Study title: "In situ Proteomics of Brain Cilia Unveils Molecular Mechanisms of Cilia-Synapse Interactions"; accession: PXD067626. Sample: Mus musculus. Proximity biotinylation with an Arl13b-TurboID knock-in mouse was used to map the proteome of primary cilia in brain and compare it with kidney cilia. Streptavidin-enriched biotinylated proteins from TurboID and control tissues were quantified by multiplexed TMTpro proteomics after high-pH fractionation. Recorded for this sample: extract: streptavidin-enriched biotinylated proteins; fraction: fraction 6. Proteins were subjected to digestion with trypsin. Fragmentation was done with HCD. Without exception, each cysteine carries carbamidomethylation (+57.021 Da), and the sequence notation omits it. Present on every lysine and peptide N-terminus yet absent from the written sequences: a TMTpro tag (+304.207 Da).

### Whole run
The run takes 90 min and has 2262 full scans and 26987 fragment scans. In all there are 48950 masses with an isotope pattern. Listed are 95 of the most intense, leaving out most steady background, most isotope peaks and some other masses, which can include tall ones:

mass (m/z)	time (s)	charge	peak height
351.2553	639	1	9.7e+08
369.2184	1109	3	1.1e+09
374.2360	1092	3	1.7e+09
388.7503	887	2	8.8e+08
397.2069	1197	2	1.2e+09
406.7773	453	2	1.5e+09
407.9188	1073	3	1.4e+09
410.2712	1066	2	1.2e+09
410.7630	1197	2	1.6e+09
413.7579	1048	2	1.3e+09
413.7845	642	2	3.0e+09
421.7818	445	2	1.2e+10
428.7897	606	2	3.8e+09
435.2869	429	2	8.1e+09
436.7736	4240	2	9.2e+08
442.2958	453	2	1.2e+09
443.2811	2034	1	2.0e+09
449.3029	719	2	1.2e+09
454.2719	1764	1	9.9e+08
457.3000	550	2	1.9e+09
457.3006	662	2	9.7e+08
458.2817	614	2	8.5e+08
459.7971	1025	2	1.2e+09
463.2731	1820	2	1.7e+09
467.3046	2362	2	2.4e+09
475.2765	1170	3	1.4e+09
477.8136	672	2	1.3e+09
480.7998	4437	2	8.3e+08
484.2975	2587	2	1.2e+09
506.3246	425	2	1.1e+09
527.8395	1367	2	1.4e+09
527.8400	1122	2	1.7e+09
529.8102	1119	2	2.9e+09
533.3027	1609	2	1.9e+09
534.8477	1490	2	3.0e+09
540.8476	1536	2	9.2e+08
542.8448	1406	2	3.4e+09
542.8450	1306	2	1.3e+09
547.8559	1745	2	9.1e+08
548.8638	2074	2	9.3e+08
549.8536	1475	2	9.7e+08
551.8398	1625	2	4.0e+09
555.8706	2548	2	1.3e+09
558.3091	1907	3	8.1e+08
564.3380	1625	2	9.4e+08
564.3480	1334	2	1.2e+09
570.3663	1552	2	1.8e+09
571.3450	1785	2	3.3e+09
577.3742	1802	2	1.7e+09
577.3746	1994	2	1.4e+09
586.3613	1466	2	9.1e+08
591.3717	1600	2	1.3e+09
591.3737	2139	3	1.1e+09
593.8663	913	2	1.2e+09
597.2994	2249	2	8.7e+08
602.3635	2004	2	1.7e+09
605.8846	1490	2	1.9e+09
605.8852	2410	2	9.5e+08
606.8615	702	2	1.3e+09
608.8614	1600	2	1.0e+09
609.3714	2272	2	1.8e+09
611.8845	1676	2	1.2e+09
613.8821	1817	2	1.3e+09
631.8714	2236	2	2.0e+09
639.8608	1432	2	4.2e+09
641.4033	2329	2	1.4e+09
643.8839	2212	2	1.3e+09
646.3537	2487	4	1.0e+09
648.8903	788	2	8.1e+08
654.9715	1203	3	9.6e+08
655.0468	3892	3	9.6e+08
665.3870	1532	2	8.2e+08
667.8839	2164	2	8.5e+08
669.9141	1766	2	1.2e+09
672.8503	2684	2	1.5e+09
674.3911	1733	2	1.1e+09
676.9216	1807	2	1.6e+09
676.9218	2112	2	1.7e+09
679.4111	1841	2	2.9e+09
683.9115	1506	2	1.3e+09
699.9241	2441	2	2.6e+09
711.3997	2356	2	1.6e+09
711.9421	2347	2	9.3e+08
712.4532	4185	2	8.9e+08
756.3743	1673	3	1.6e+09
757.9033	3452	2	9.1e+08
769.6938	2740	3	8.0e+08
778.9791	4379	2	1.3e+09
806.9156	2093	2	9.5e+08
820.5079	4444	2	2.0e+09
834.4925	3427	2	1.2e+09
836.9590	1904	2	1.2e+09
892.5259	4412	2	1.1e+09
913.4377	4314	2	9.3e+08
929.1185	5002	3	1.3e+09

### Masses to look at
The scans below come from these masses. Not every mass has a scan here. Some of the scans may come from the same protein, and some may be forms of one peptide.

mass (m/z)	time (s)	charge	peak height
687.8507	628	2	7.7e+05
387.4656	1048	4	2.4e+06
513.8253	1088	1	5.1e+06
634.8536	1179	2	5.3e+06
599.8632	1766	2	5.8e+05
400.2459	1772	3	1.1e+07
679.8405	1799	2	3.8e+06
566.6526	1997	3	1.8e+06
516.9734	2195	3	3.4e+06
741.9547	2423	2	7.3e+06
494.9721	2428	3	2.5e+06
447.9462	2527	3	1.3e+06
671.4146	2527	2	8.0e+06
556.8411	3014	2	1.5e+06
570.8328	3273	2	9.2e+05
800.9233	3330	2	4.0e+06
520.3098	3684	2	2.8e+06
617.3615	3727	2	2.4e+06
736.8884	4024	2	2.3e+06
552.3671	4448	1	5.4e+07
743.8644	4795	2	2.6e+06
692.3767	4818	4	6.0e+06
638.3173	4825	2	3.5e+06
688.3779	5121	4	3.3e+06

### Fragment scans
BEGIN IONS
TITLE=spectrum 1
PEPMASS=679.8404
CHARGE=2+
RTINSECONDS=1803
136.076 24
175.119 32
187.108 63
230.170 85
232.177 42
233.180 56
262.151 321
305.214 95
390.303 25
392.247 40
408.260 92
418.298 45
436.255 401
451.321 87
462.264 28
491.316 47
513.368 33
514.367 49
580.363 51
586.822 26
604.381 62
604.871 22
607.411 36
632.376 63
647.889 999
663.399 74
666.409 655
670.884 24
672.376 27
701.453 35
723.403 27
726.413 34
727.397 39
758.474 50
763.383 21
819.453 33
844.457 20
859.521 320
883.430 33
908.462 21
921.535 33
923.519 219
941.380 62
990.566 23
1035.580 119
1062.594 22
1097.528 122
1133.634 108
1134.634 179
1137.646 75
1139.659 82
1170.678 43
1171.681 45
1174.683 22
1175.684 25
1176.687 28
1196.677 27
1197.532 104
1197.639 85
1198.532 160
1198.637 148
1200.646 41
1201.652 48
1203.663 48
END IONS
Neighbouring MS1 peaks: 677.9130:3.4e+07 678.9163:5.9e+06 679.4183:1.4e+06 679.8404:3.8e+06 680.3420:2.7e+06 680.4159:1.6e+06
Shortlist:
1. ISSMCVDSR, 90%
Peak annotations: 175.119 y1 | 262.151 y2 | 305.214 intact tag | 390.303 a1 | 418.298 b1 | 723.403 b4 | 883.430 b5 | 941.380 y8 | 1097.528 b7

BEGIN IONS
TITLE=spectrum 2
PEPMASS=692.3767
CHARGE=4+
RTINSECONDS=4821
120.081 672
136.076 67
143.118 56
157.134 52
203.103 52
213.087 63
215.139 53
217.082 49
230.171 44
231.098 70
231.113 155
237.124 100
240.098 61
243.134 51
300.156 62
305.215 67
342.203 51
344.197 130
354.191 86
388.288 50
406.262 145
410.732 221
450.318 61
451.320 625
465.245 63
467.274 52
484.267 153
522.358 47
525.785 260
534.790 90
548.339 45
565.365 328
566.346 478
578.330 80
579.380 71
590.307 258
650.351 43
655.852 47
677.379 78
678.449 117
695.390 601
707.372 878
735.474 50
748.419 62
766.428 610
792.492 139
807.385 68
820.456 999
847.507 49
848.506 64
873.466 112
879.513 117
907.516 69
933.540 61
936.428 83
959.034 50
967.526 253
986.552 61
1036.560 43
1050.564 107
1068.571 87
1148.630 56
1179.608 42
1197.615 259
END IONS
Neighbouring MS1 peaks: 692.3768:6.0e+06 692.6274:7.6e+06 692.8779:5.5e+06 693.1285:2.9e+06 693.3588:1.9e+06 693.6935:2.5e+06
Shortlist:
1. TPM[+15.9949]GIILDALEQQEDNINK, 99%
Peak annotations: 300.156 int(LDA) | 305.215 intact tag | 342.203 int(ILD) | 406.262 b1 | 451.320 y1 | 548.339 y2-NH3 | 565.365 y2 | 650.351 b3 | 678.449 y3 | 707.372 b4 | 792.492 y4 | 820.456 b5 | 907.516 y5 | 933.540 b6 | 1036.560 y6 | 1050.564 y16-NH3++

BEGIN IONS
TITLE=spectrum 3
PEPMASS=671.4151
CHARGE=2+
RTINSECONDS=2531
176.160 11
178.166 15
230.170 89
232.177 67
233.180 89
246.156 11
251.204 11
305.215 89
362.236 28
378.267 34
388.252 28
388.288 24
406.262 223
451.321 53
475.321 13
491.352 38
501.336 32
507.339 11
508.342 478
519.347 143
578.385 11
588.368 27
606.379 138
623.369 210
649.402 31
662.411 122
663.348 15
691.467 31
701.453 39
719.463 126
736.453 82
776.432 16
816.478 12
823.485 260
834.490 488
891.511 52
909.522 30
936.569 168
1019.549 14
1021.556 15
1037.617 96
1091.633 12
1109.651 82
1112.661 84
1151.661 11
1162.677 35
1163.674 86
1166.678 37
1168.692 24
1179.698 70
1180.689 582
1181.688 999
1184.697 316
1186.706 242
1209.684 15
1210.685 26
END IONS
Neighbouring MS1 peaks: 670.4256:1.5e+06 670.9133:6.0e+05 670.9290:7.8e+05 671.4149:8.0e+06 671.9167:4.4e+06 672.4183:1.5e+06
Shortlist:
1. TISIDGK, 99%
Peak annotations: 305.215 intact tag | 378.267 a1 | 406.262 b1 | 451.321 y1 | 491.352 a2 | 501.336 b2-H2O | 508.342 y2 | 519.347 b2 | 578.385 a3 | 588.368 b3-H2O | 606.379 b3 | 623.369 y3 | 662.411 precursor-H2O++ | 691.467 a4 | 701.453 b4-H2O | 719.463 b4 | 736.453 y4 | 816.478 b5-H2O | 823.485 y5 | 834.490 b5 | 891.511 b6 | 936.569 y6

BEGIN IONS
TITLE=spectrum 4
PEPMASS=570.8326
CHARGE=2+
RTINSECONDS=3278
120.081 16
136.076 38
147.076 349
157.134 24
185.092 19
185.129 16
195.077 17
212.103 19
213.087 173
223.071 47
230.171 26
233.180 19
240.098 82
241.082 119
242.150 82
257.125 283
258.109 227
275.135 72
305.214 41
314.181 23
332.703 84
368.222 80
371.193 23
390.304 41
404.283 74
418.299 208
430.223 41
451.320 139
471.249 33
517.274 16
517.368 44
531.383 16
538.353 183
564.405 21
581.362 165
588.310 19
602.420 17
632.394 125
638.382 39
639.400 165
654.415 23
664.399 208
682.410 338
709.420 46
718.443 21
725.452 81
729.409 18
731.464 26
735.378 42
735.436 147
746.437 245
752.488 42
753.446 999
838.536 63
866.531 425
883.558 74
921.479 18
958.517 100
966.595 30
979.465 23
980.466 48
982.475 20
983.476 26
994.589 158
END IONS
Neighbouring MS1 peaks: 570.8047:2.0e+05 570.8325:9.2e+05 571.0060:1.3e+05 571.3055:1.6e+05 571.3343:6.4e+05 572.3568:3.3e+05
Shortlist:
1. LYTALQQ, 99%
Peak annotations: 136.076 imm(Y) | 147.076 y1 | 157.134 int(AL-CO) | 185.129 int(AL) | 242.150 int(LQ) | 257.125 y2-H2O | 258.109 y2-NH3 | 275.135 y2 | 305.214 intact tag | 371.193 y3-NH3 | 390.304 a1 | 418.299 b1 | 581.362 b2 | 654.415 a3 | 664.399 b3-H2O | 682.410 b3 | 725.452 a4 | 735.436 b4-H2O | 753.446 b4 | 838.536 a5 | 866.531 b5 | 966.595 a6 | 994.589 b6

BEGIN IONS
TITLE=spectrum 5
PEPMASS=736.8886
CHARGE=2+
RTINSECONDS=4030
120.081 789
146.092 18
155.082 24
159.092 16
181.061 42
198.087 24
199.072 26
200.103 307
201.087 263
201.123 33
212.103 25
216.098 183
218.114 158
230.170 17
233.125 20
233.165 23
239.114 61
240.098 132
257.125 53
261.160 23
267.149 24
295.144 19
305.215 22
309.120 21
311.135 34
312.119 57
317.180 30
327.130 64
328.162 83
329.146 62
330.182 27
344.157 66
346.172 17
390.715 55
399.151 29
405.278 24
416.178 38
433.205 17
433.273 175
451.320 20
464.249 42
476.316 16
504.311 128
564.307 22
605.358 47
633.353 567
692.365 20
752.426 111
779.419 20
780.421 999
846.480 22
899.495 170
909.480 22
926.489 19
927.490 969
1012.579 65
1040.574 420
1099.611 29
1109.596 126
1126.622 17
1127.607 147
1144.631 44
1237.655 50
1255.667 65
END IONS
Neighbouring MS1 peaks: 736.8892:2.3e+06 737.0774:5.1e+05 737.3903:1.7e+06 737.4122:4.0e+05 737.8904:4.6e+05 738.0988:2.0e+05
Shortlist:
1. QAEFFLSQQA, 99%
Peak annotations: 120.081 imm(F) | 198.087 int(SQ-H2O) | 200.103 y2-H2O | 201.087 y2-NH3 | 201.123 int(LS) | 216.098 int(SQ) | 218.114 y2 | 233.165 int(FL-CO) | 257.125 int(QQ) | 261.160 int(FL) | 267.149 int(FF-CO) | 295.144 int(FF) | 305.215 intact tag | 328.162 y3-H2O | 329.146 y3-NH3 | 344.157 int(SQQ) | 346.172 y3 | 405.278 a1 | 416.178 y4-NH3 | 433.205 y4 | 433.273 b1 | 476.316 a2 | 504.311 b2 | 605.358 a3 | 633.353 b3 | 752.426 a4 | 780.421 b4 | 899.495 a5 | 909.480 b5-H2O | 927.490 b5 | 1012.579 a6 | 1040.574 b6 | 1099.611 a7 | 1109.596 b7-H2O | 1127.607 b7 | 1237.655 b8-H2O | 1255.667 b8

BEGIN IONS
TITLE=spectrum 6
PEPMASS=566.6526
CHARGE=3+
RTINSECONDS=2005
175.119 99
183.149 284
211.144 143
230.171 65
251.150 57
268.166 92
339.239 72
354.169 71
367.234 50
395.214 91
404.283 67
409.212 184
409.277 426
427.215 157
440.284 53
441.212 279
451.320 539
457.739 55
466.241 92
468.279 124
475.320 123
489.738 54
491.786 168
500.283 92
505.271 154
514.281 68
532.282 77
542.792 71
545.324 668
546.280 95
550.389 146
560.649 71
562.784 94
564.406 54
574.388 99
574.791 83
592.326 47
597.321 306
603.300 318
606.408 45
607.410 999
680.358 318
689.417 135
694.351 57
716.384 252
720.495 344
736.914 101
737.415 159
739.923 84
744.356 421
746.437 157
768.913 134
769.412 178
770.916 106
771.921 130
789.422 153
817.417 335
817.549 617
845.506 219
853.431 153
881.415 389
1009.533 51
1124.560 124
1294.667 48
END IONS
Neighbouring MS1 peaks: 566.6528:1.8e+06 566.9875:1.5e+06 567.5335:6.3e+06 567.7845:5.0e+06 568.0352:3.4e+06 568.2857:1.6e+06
Shortlist:
1. VAVN[+0.9840]GVHLHYQR, 99%
Peak annotations: 175.119 y1 | 404.283 b1 | 466.241 y3 | 475.320 b2 | 491.786 b7++ | 505.271 y8++ | 560.649 precursor-H2O+++ | 562.784 y9++ | 574.388 b3 | 603.300 y4 | 689.417 b4 | 716.384 y5 | 746.437 b5 | 845.506 b6 | 1009.533 y8 | 1124.560 y9 | 1294.667 y11

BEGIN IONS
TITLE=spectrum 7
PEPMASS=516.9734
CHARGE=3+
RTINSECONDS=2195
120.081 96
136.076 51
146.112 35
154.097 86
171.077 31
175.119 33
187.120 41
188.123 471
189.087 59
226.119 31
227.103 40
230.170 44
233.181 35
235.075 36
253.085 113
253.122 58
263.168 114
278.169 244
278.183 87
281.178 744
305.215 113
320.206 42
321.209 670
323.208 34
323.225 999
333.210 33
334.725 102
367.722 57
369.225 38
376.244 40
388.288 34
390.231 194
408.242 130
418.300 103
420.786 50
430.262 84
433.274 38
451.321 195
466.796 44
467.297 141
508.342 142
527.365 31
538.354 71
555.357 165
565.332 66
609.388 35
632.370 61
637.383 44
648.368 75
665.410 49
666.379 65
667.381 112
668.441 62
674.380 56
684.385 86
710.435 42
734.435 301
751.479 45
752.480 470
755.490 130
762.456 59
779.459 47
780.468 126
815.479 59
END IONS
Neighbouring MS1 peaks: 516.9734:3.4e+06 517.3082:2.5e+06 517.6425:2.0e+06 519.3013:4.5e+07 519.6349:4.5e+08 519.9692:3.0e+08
Shortlist:
1. LHLM[+15.9949]PEGK, 99%
Peak annotations: 278.183 b2++ | 305.215 intact tag | 334.725 b3++ | 367.722 y4++ | 408.242 b4++ | 418.300 b1 | 451.321 y1 | 508.342 y2 | 527.365 a2 | 555.357 b2 | 637.383 y3 | 668.441 b3 | 734.435 y4 | 751.479 b4-CH4SO | 815.479 b4

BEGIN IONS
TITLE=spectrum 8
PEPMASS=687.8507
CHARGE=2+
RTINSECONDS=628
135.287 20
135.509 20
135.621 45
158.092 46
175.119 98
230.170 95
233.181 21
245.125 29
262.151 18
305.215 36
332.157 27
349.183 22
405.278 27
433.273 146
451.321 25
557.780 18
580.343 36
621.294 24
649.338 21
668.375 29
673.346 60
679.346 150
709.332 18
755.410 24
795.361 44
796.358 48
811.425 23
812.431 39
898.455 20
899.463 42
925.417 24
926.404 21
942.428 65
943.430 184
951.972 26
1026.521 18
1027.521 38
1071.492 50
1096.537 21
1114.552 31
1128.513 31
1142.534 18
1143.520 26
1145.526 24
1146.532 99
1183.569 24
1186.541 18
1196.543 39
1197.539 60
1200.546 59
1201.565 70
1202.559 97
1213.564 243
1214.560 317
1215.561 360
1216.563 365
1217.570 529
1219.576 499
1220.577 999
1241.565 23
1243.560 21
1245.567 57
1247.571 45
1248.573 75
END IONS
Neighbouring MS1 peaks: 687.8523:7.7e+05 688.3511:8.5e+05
Shortlist:
1. QFSGSSSQSR, 50%
2. FQSGSSSQSR, 15%
3. FQSGSSQSSR, 5%
4. another sequence or form, 30%
Two adjacent residues could be the other way round.
Peak annotations for the leading candidate: 158.092 y1-NH3 | 175.119 y1 | 245.125 y2-NH3 | 262.151 y2 | 305.215 intact tag | 405.278 a1 | 433.273 b1 | 580.343 b2 | 795.361 y8 | 811.425 b5 | 898.455 b6 | 942.428 y9

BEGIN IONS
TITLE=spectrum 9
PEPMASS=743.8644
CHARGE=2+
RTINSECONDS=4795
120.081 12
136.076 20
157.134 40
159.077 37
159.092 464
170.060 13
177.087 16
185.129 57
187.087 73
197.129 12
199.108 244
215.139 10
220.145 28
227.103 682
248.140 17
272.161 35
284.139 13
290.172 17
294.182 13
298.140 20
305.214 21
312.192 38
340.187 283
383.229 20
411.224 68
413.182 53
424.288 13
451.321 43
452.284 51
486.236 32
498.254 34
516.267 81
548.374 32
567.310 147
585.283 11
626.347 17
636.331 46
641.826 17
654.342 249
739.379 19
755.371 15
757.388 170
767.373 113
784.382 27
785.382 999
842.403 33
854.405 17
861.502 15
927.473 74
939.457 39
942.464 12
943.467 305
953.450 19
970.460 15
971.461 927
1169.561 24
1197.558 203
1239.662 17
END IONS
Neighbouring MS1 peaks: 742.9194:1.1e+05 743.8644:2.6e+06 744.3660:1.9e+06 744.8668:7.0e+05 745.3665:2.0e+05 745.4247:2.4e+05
Shortlist:
1. FDSMWPELAS, 99%
Peak annotations: 120.081 imm(F) | 157.134 int(LA-CO) | 159.077 y2-H2O | 159.092 imm(W) | 177.087 y2 | 185.129 int(LA) | 199.108 int(PE-CO) | 227.103 int(PE) | 272.161 y3-H2O | 284.139 int(WP) | 290.172 y3 | 305.214 intact tag | 340.187 int(PEL) | 411.224 int(PELA) | 413.182 int(WPE) | 424.288 a1 | 452.284 b1 | 498.254 y5-H2O | 516.267 y5 | 567.310 b2 | 626.347 a3 | 636.331 b3-H2O | 654.342 b3 | 757.388 a4 | 767.373 b4-H2O | 785.382 b4 | 943.467 a5 | 953.450 b5-H2O | 971.461 b5 | 1169.561 a7 | 1197.558 b7

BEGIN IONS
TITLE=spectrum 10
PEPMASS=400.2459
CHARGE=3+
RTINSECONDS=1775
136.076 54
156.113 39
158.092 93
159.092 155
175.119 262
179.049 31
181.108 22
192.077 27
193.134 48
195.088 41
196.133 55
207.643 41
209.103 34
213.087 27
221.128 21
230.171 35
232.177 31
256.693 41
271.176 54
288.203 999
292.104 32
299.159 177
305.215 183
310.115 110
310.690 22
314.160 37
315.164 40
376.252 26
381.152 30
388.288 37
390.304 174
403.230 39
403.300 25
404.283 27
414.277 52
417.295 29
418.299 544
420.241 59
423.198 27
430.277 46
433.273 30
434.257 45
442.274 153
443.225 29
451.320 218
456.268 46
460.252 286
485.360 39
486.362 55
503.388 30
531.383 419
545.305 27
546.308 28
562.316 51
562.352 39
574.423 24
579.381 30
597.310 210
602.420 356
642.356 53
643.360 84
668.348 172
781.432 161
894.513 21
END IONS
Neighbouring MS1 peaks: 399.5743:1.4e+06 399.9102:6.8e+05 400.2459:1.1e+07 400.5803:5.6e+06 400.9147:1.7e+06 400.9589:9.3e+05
Shortlist:
1. ILAHGDLR, 99%
Peak annotations: 158.092 y1-NH3 | 175.119 y1 | 181.108 int(AH-CO) | 195.088 int(HG) | 209.103 int(AH) | 271.176 y2-NH3 | 288.203 y2 | 299.159 y5++ | 305.215 intact tag | 310.115 int(HGD) | 381.152 int(AHGD) | 390.304 a1 | 403.230 y3 | 418.299 b1 | 423.198 int(HGDL) | 443.225 y4-NH3 | 456.268 b6++ | 460.252 y4 | 503.388 a2 | 531.383 b2 | 574.423 a3 | 597.310 y5 | 602.420 b3 | 668.348 y6 | 781.432 y7

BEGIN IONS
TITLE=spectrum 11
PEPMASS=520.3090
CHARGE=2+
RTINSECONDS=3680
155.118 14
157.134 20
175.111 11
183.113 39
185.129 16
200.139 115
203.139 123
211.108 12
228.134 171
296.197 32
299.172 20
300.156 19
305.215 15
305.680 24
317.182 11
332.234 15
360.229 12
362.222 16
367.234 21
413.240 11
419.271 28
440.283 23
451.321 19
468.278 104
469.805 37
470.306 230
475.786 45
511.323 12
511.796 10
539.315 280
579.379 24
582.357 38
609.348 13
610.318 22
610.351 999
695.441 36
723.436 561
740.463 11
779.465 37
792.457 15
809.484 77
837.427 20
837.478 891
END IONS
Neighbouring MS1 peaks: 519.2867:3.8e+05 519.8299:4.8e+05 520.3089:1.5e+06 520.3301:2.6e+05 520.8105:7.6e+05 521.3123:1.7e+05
Shortlist:
1. YAALNLA, 98%
Peak annotations: 185.129 y2-H2O | 200.139 int(LN-CO) | 203.139 y2 | 228.134 int(LN) | 299.172 y3-H2O | 300.156 y3-NH3 | 305.215 intact tag | 317.182 y3 | 413.240 y4-NH3 | 440.283 a1 | 468.278 b1 | 511.323 a2 | 511.796 precursor-NH3++ | 539.315 b2 | 582.357 a3 | 610.351 b3 | 695.441 a4 | 723.436 b4 | 809.484 a5 | 837.478 b5

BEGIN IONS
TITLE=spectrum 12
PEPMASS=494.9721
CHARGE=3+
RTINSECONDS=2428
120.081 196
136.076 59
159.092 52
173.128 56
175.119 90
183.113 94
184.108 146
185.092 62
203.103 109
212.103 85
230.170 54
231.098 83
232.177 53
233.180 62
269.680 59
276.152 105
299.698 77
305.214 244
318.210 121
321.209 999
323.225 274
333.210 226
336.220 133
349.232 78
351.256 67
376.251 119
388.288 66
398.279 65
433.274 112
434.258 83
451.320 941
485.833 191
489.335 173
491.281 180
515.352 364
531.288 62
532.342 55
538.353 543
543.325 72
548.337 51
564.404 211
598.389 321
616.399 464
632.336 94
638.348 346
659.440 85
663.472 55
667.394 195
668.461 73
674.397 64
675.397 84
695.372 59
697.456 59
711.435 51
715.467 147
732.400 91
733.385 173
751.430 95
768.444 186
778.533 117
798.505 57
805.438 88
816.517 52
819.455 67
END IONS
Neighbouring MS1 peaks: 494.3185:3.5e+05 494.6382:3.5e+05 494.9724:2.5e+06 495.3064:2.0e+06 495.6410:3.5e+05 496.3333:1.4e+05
Shortlist:
1. PITVTESK, 99%
Peak annotations: 269.680 y2++ | 305.214 intact tag | 434.258 y5++ | 451.320 y1 | 515.352 b2 | 538.353 y2 | 598.389 b3-H2O | 616.399 b3 | 667.394 y3 | 697.456 b4-H2O | 715.467 b4 | 768.444 y4 | 798.505 b5-H2O | 816.517 b5

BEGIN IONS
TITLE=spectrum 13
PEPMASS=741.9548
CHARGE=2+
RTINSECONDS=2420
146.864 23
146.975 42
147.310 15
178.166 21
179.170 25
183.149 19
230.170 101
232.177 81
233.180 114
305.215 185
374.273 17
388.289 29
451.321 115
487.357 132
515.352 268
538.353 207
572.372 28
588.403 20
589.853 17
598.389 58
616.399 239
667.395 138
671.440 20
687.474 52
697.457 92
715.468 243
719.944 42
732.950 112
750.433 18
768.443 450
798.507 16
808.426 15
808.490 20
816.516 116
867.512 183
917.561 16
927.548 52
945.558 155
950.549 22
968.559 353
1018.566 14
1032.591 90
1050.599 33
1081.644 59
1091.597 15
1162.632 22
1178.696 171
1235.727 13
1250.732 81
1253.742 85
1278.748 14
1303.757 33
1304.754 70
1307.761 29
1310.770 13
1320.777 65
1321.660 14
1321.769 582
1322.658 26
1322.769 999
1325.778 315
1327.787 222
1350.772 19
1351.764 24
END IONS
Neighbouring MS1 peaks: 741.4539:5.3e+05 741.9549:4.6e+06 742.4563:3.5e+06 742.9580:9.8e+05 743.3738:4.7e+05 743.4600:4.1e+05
Same neutral mass as scan 12, at another charge and at about the same time. Recurring here: that scan's b2, b3, b4, b5, y1, y2, y3 and y4.
Shortlist:
1. PITVTESK, 99%
Peak annotations: 305.215 intact tag | 374.273 a1 | 451.321 y1 | 487.357 a2 | 515.352 b2 | 538.353 y2 | 588.403 a3 | 598.389 b3-H2O | 616.399 b3 | 667.395 y3 | 687.474 a4 | 697.457 b4-H2O | 715.468 b4 | 732.950 precursor-H2O++ | 750.433 y4-H2O | 768.443 y4 | 798.507 b5-H2O | 816.516 b5 | 867.512 y5 | 917.561 a6 | 927.548 b6-H2O | 945.558 b6 | 950.549 y6-H2O | 968.559 y6 | 1032.591 b7 | 1081.644 y7

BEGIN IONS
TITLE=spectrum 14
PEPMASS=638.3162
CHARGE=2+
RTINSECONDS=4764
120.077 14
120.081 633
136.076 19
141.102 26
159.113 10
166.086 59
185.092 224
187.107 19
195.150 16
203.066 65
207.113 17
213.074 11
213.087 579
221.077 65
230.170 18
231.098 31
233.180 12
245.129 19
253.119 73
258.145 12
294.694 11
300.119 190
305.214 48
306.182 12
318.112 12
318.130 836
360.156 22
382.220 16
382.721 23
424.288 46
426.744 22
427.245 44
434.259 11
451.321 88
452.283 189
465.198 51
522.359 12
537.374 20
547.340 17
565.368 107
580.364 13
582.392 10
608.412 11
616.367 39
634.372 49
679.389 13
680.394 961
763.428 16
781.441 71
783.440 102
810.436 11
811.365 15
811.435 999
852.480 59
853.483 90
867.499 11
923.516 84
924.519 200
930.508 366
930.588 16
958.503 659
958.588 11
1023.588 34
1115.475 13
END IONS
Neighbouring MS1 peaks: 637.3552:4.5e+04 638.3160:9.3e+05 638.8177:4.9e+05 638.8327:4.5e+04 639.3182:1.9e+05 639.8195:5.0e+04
Shortlist:
1. FIDMFPDS, 99%
Peak annotations: 120.081 imm(F) | 185.092 int(PD-CO) | 203.066 y2-H2O | 213.087 int(PD) | 221.077 y2 | 245.129 int(FP) | 300.119 y3-H2O | 305.214 intact tag | 318.130 y3 | 360.156 int(IDM) | 424.288 a1 | 452.283 b1 | 465.198 y4 | 537.374 a2 | 565.368 b2 | 680.394 b3 | 783.440 a4 | 811.435 b4 | 930.508 a5 | 958.503 b5

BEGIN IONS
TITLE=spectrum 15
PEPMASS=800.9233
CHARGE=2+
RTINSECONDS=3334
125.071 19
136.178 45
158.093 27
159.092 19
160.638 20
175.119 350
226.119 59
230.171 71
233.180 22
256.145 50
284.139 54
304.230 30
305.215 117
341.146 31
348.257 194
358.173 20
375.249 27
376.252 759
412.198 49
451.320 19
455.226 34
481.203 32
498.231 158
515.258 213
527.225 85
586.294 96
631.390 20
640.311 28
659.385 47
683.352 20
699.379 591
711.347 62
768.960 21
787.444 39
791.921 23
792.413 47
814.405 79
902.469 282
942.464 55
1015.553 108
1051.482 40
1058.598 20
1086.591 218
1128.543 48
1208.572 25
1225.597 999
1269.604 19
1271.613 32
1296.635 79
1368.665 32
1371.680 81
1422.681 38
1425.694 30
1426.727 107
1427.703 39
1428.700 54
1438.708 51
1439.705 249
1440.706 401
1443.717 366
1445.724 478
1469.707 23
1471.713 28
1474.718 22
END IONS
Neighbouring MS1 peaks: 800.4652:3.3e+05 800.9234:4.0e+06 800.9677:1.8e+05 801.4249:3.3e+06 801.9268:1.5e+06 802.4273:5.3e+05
Shortlist:
1. APWQDLAPQDR, 99%
Peak annotations: 158.093 y1-NH3 | 159.092 imm(W) | 175.119 y1 | 226.119 int(PQ) | 256.145 int(PW-CO) | 284.139 int(PW) | 305.215 intact tag | 341.146 int(PQD) | 348.257 a1 | 376.252 b1 | 412.198 int(PWQ) | 498.231 y4-NH3 | 515.258 y4 | 527.225 int(PWQD) | 586.294 y5 | 631.390 a3 | 640.311 int(PWQDL) | 659.385 b3 | 699.379 y6 | 711.347 int(PWQDLA) | 787.444 b4 | 791.921 precursor-H2O++ | 792.413 precursor-NH3++ | 814.405 y7 | 902.469 b5 | 942.464 y8 | 1015.553 b6 | 1058.598 a7 | 1086.591 b7 | 1128.543 y9 | 1208.572 y10-NH3 | 1225.597 y10 | 1426.727 b10

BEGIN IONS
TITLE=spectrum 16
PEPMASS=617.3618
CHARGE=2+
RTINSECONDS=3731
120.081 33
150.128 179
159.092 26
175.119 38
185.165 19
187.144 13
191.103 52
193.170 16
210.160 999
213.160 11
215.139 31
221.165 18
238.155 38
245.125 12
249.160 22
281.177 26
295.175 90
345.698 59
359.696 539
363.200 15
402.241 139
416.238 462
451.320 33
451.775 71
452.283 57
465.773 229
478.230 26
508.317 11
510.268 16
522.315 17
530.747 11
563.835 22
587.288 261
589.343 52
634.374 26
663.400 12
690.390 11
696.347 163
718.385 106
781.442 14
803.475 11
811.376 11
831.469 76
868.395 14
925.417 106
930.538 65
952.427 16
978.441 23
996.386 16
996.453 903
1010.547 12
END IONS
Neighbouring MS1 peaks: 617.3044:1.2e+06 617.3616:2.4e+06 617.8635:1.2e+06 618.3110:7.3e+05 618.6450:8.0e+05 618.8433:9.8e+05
Shortlist:
1. FHEIVITA, 98%
Peak annotations: 120.081 imm(F) | 191.103 y2 | 416.238 b4++ | 452.283 b1 | 465.773 b5++ | 522.315 b6++ | 563.835 b7-H2O++ | 589.343 b2 | 690.390 a3 | 718.385 b3 | 803.475 a4 | 831.469 b4 | 930.538 b5

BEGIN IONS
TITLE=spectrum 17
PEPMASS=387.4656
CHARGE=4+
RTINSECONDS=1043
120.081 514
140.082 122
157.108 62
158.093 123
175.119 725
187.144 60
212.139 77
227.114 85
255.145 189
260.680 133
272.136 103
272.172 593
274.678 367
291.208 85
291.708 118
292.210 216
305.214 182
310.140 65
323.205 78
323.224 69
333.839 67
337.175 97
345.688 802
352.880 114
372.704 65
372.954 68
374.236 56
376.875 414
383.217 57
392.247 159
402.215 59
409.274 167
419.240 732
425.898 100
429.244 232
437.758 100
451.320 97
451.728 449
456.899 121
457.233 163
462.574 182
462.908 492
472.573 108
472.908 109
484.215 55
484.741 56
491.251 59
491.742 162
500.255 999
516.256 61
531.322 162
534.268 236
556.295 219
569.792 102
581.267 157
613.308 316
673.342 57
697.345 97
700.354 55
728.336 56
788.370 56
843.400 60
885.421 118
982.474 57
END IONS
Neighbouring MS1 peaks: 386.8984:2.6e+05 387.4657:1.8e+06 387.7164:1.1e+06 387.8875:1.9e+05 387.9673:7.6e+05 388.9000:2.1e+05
Shortlist:
1. SRPPDRDFPR, 99%
Peak annotations: 120.081 imm(F) | 157.108 y1-H2O | 158.093 y1-NH3 | 175.119 y1 | 255.145 y2-NH3 | 272.136 int(DR) | 272.172 y2 | 274.678 b2++ | 305.214 intact tag | 310.140 int(PPD) | 323.205 b3++ | 333.839 y8+++ | 337.175 y5-NH3++ | 345.688 y5++ | 376.875 b7+++ | 392.247 b1 | 402.215 y3-NH3 | 419.240 y3 | 425.898 b8+++ | 429.244 b5++ | 451.728 y7++ | 484.215 int(PDRD) | 491.251 y8-H2O++ | 491.742 y8-NH3++ | 500.255 y8++ | 516.256 y4-H2O | 531.322 b2-NH3 | 534.268 y4 | 556.295 b7-NH3++ | 569.792 y9-NH3++ | 581.267 int(PPDRD) | 673.342 y5-NH3 | 728.336 int(PPDRDF) | 788.370 y6-NH3 | 885.421 y7-NH3 | 982.474 y8-NH3

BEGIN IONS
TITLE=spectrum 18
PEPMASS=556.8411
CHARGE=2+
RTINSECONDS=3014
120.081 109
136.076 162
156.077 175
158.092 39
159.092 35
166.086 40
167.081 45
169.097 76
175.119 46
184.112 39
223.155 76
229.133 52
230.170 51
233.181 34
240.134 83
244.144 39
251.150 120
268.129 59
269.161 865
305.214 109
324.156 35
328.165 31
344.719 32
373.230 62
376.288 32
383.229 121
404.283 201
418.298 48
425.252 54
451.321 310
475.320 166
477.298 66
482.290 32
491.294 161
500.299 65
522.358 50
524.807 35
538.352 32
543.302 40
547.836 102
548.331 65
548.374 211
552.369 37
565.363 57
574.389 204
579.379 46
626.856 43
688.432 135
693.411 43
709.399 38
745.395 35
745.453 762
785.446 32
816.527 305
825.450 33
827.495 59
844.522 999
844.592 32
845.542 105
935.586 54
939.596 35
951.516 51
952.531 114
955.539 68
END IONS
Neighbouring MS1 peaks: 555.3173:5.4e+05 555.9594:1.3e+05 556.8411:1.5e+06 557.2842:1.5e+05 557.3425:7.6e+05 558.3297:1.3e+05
Against scan 6, the neutral mass is about 585.27 Da lighter. The peaks in common include scan 6's b1, b2 and b3. Moved by the same mass: that scan's y11 to 709.399 (y7 here).
Shortlist:
1. VAVNGVHL, 99%
Peak annotations: 251.150 y2-H2O | 269.161 y2 | 305.214 intact tag | 376.288 a1 | 404.283 b1 | 425.252 y4 | 475.320 b2 | 482.290 b7-H2O++ | 491.294 b7++ | 547.836 precursor-H2O++ | 548.331 precursor-NH3++ | 574.389 b3 | 688.432 b4 | 709.399 y7 | 745.453 b5 | 816.527 a6 | 827.495 b6-NH3 | 844.522 b6

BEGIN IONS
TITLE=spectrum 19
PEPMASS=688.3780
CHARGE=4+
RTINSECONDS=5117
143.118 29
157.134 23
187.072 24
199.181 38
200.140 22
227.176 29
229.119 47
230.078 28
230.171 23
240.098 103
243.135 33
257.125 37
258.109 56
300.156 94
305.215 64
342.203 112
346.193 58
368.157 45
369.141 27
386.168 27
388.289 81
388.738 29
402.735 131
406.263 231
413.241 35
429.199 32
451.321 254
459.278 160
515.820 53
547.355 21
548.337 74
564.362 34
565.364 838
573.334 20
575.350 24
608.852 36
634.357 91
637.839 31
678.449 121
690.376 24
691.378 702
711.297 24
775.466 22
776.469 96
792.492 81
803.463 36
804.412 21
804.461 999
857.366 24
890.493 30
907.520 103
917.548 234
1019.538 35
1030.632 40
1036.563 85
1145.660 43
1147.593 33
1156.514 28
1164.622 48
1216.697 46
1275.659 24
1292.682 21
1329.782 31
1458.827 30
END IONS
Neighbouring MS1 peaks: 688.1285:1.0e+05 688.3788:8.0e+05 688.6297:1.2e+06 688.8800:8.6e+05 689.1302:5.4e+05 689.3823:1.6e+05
Against scan 2, this peptide measures about 15.99 Da lighter. The peaks in common include scan 2's b1, y1, y2, y3, y4, y5 and y6. Shifted by that mass: that scan's b3 to 634.357, b4 to 691.378, b5 to 804.461, b6 to 917.548.
Shortlist:
1. TPMGIILDALEQQEDNINK, 99%
Peak annotations: 187.072 int(DA) | 199.181 int(II-CO) | 227.176 int(II) | 229.119 int(LD) | 230.078 int(DN) | 240.098 int(EQ-H2O) | 243.135 int(LE) | 257.125 int(QQ) | 258.109 int(EQ) | 300.156 int(LDA) | 305.215 intact tag | 342.203 int(ILD) | 368.157 int(EQQ-H2O) | 386.168 int(EQQ) | 406.263 b1 | 413.241 int(ILDA) | 429.199 int(DALE) | 451.321 y1 | 547.355 y2-H2O | 548.337 y2-NH3 | 565.364 y2 | 634.357 b3 | 637.839 y8-H2O++ | 678.449 y3 | 691.378 b4 | 775.466 y4-NH3 | 776.469 a5 | 792.492 y4 | 804.461 b5 | 890.493 y5-NH3 | 907.520 y5 | 917.548 b6 | 1019.538 y6-NH3 | 1030.632 b7 | 1036.563 y6 | 1145.660 b8 | 1147.593 y7-NH3 | 1164.622 y7 | 1216.697 b9 | 1275.659 y8-NH3 | 1292.682 y8 | 1329.782 b10 | 1458.827 b11

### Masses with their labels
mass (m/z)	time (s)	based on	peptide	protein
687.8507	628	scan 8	QFSGSSSQSR (uncertain)	-
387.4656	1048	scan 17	SRPPDRDFPR	Bphl
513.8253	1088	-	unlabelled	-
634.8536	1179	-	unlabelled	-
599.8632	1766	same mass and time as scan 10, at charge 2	ILAHGDLR	Vps35l
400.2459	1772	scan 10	ILAHGDLR	Vps35l
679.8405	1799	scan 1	ISSMCVDSR	Vps35l
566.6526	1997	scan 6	VAVN[+0.9840]GVHLHYQR	Bphl
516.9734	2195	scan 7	LHLM[+15.9949]PEGK	Bphl
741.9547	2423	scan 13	PITVTESK	Vps35l
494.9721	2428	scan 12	PITVTESK	Vps35l
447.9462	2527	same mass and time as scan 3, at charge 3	TISIDGK	Vps35l
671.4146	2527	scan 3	TISIDGK	Vps35l
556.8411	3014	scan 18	VAVNGVHL	Bphl
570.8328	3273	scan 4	LYTALQQ	Anapc5
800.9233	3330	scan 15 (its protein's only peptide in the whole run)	APWQDLAPQDR	Uncharacterized protein C15orf61 homolog (Q0VG49) (rests on one peptide)
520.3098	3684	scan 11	YAALNLA	Anapc5
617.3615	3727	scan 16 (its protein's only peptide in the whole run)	FHEIVITA	Ranbp6 (rests on one peptide)
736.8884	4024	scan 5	QAEFFLSQQA	Anapc5
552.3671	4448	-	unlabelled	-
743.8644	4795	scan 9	FDSMWPELAS	Mon2
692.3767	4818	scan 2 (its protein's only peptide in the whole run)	TPM[+15.9949]GIILDALEQQEDNINK	Arl6ip5 (rests on one peptide)
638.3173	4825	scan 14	FIDMFPDS	Supv3l1
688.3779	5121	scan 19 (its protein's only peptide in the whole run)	TPMGIILDALEQQEDNINK	Arl6ip5 (rests on one peptide)

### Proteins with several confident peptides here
- Scans 1, 3, 10, 12 and 13: 4 peptides of VPS35 endosomal protein-sorting factor-like (Vps35l, Q8BWQ6). These scans cover residues 37-44, 249-257, 758-764 and 898-905 of its 963 residues.
- Scans 4, 5 and 11: 3 peptides of Anaphase-promoting complex subunit 5 (Anapc5, Q8BTZ4). These scans cover residues 142-148, 196-205 and 287-293 of its 740 residues.
- Scans 6, 7, 17 and 18: 4 peptides of Serine hydrolase BPHL (Bphl, Q8R164). These scans cover residues 44-55, 102-111 and 264-271 of its 291 residues.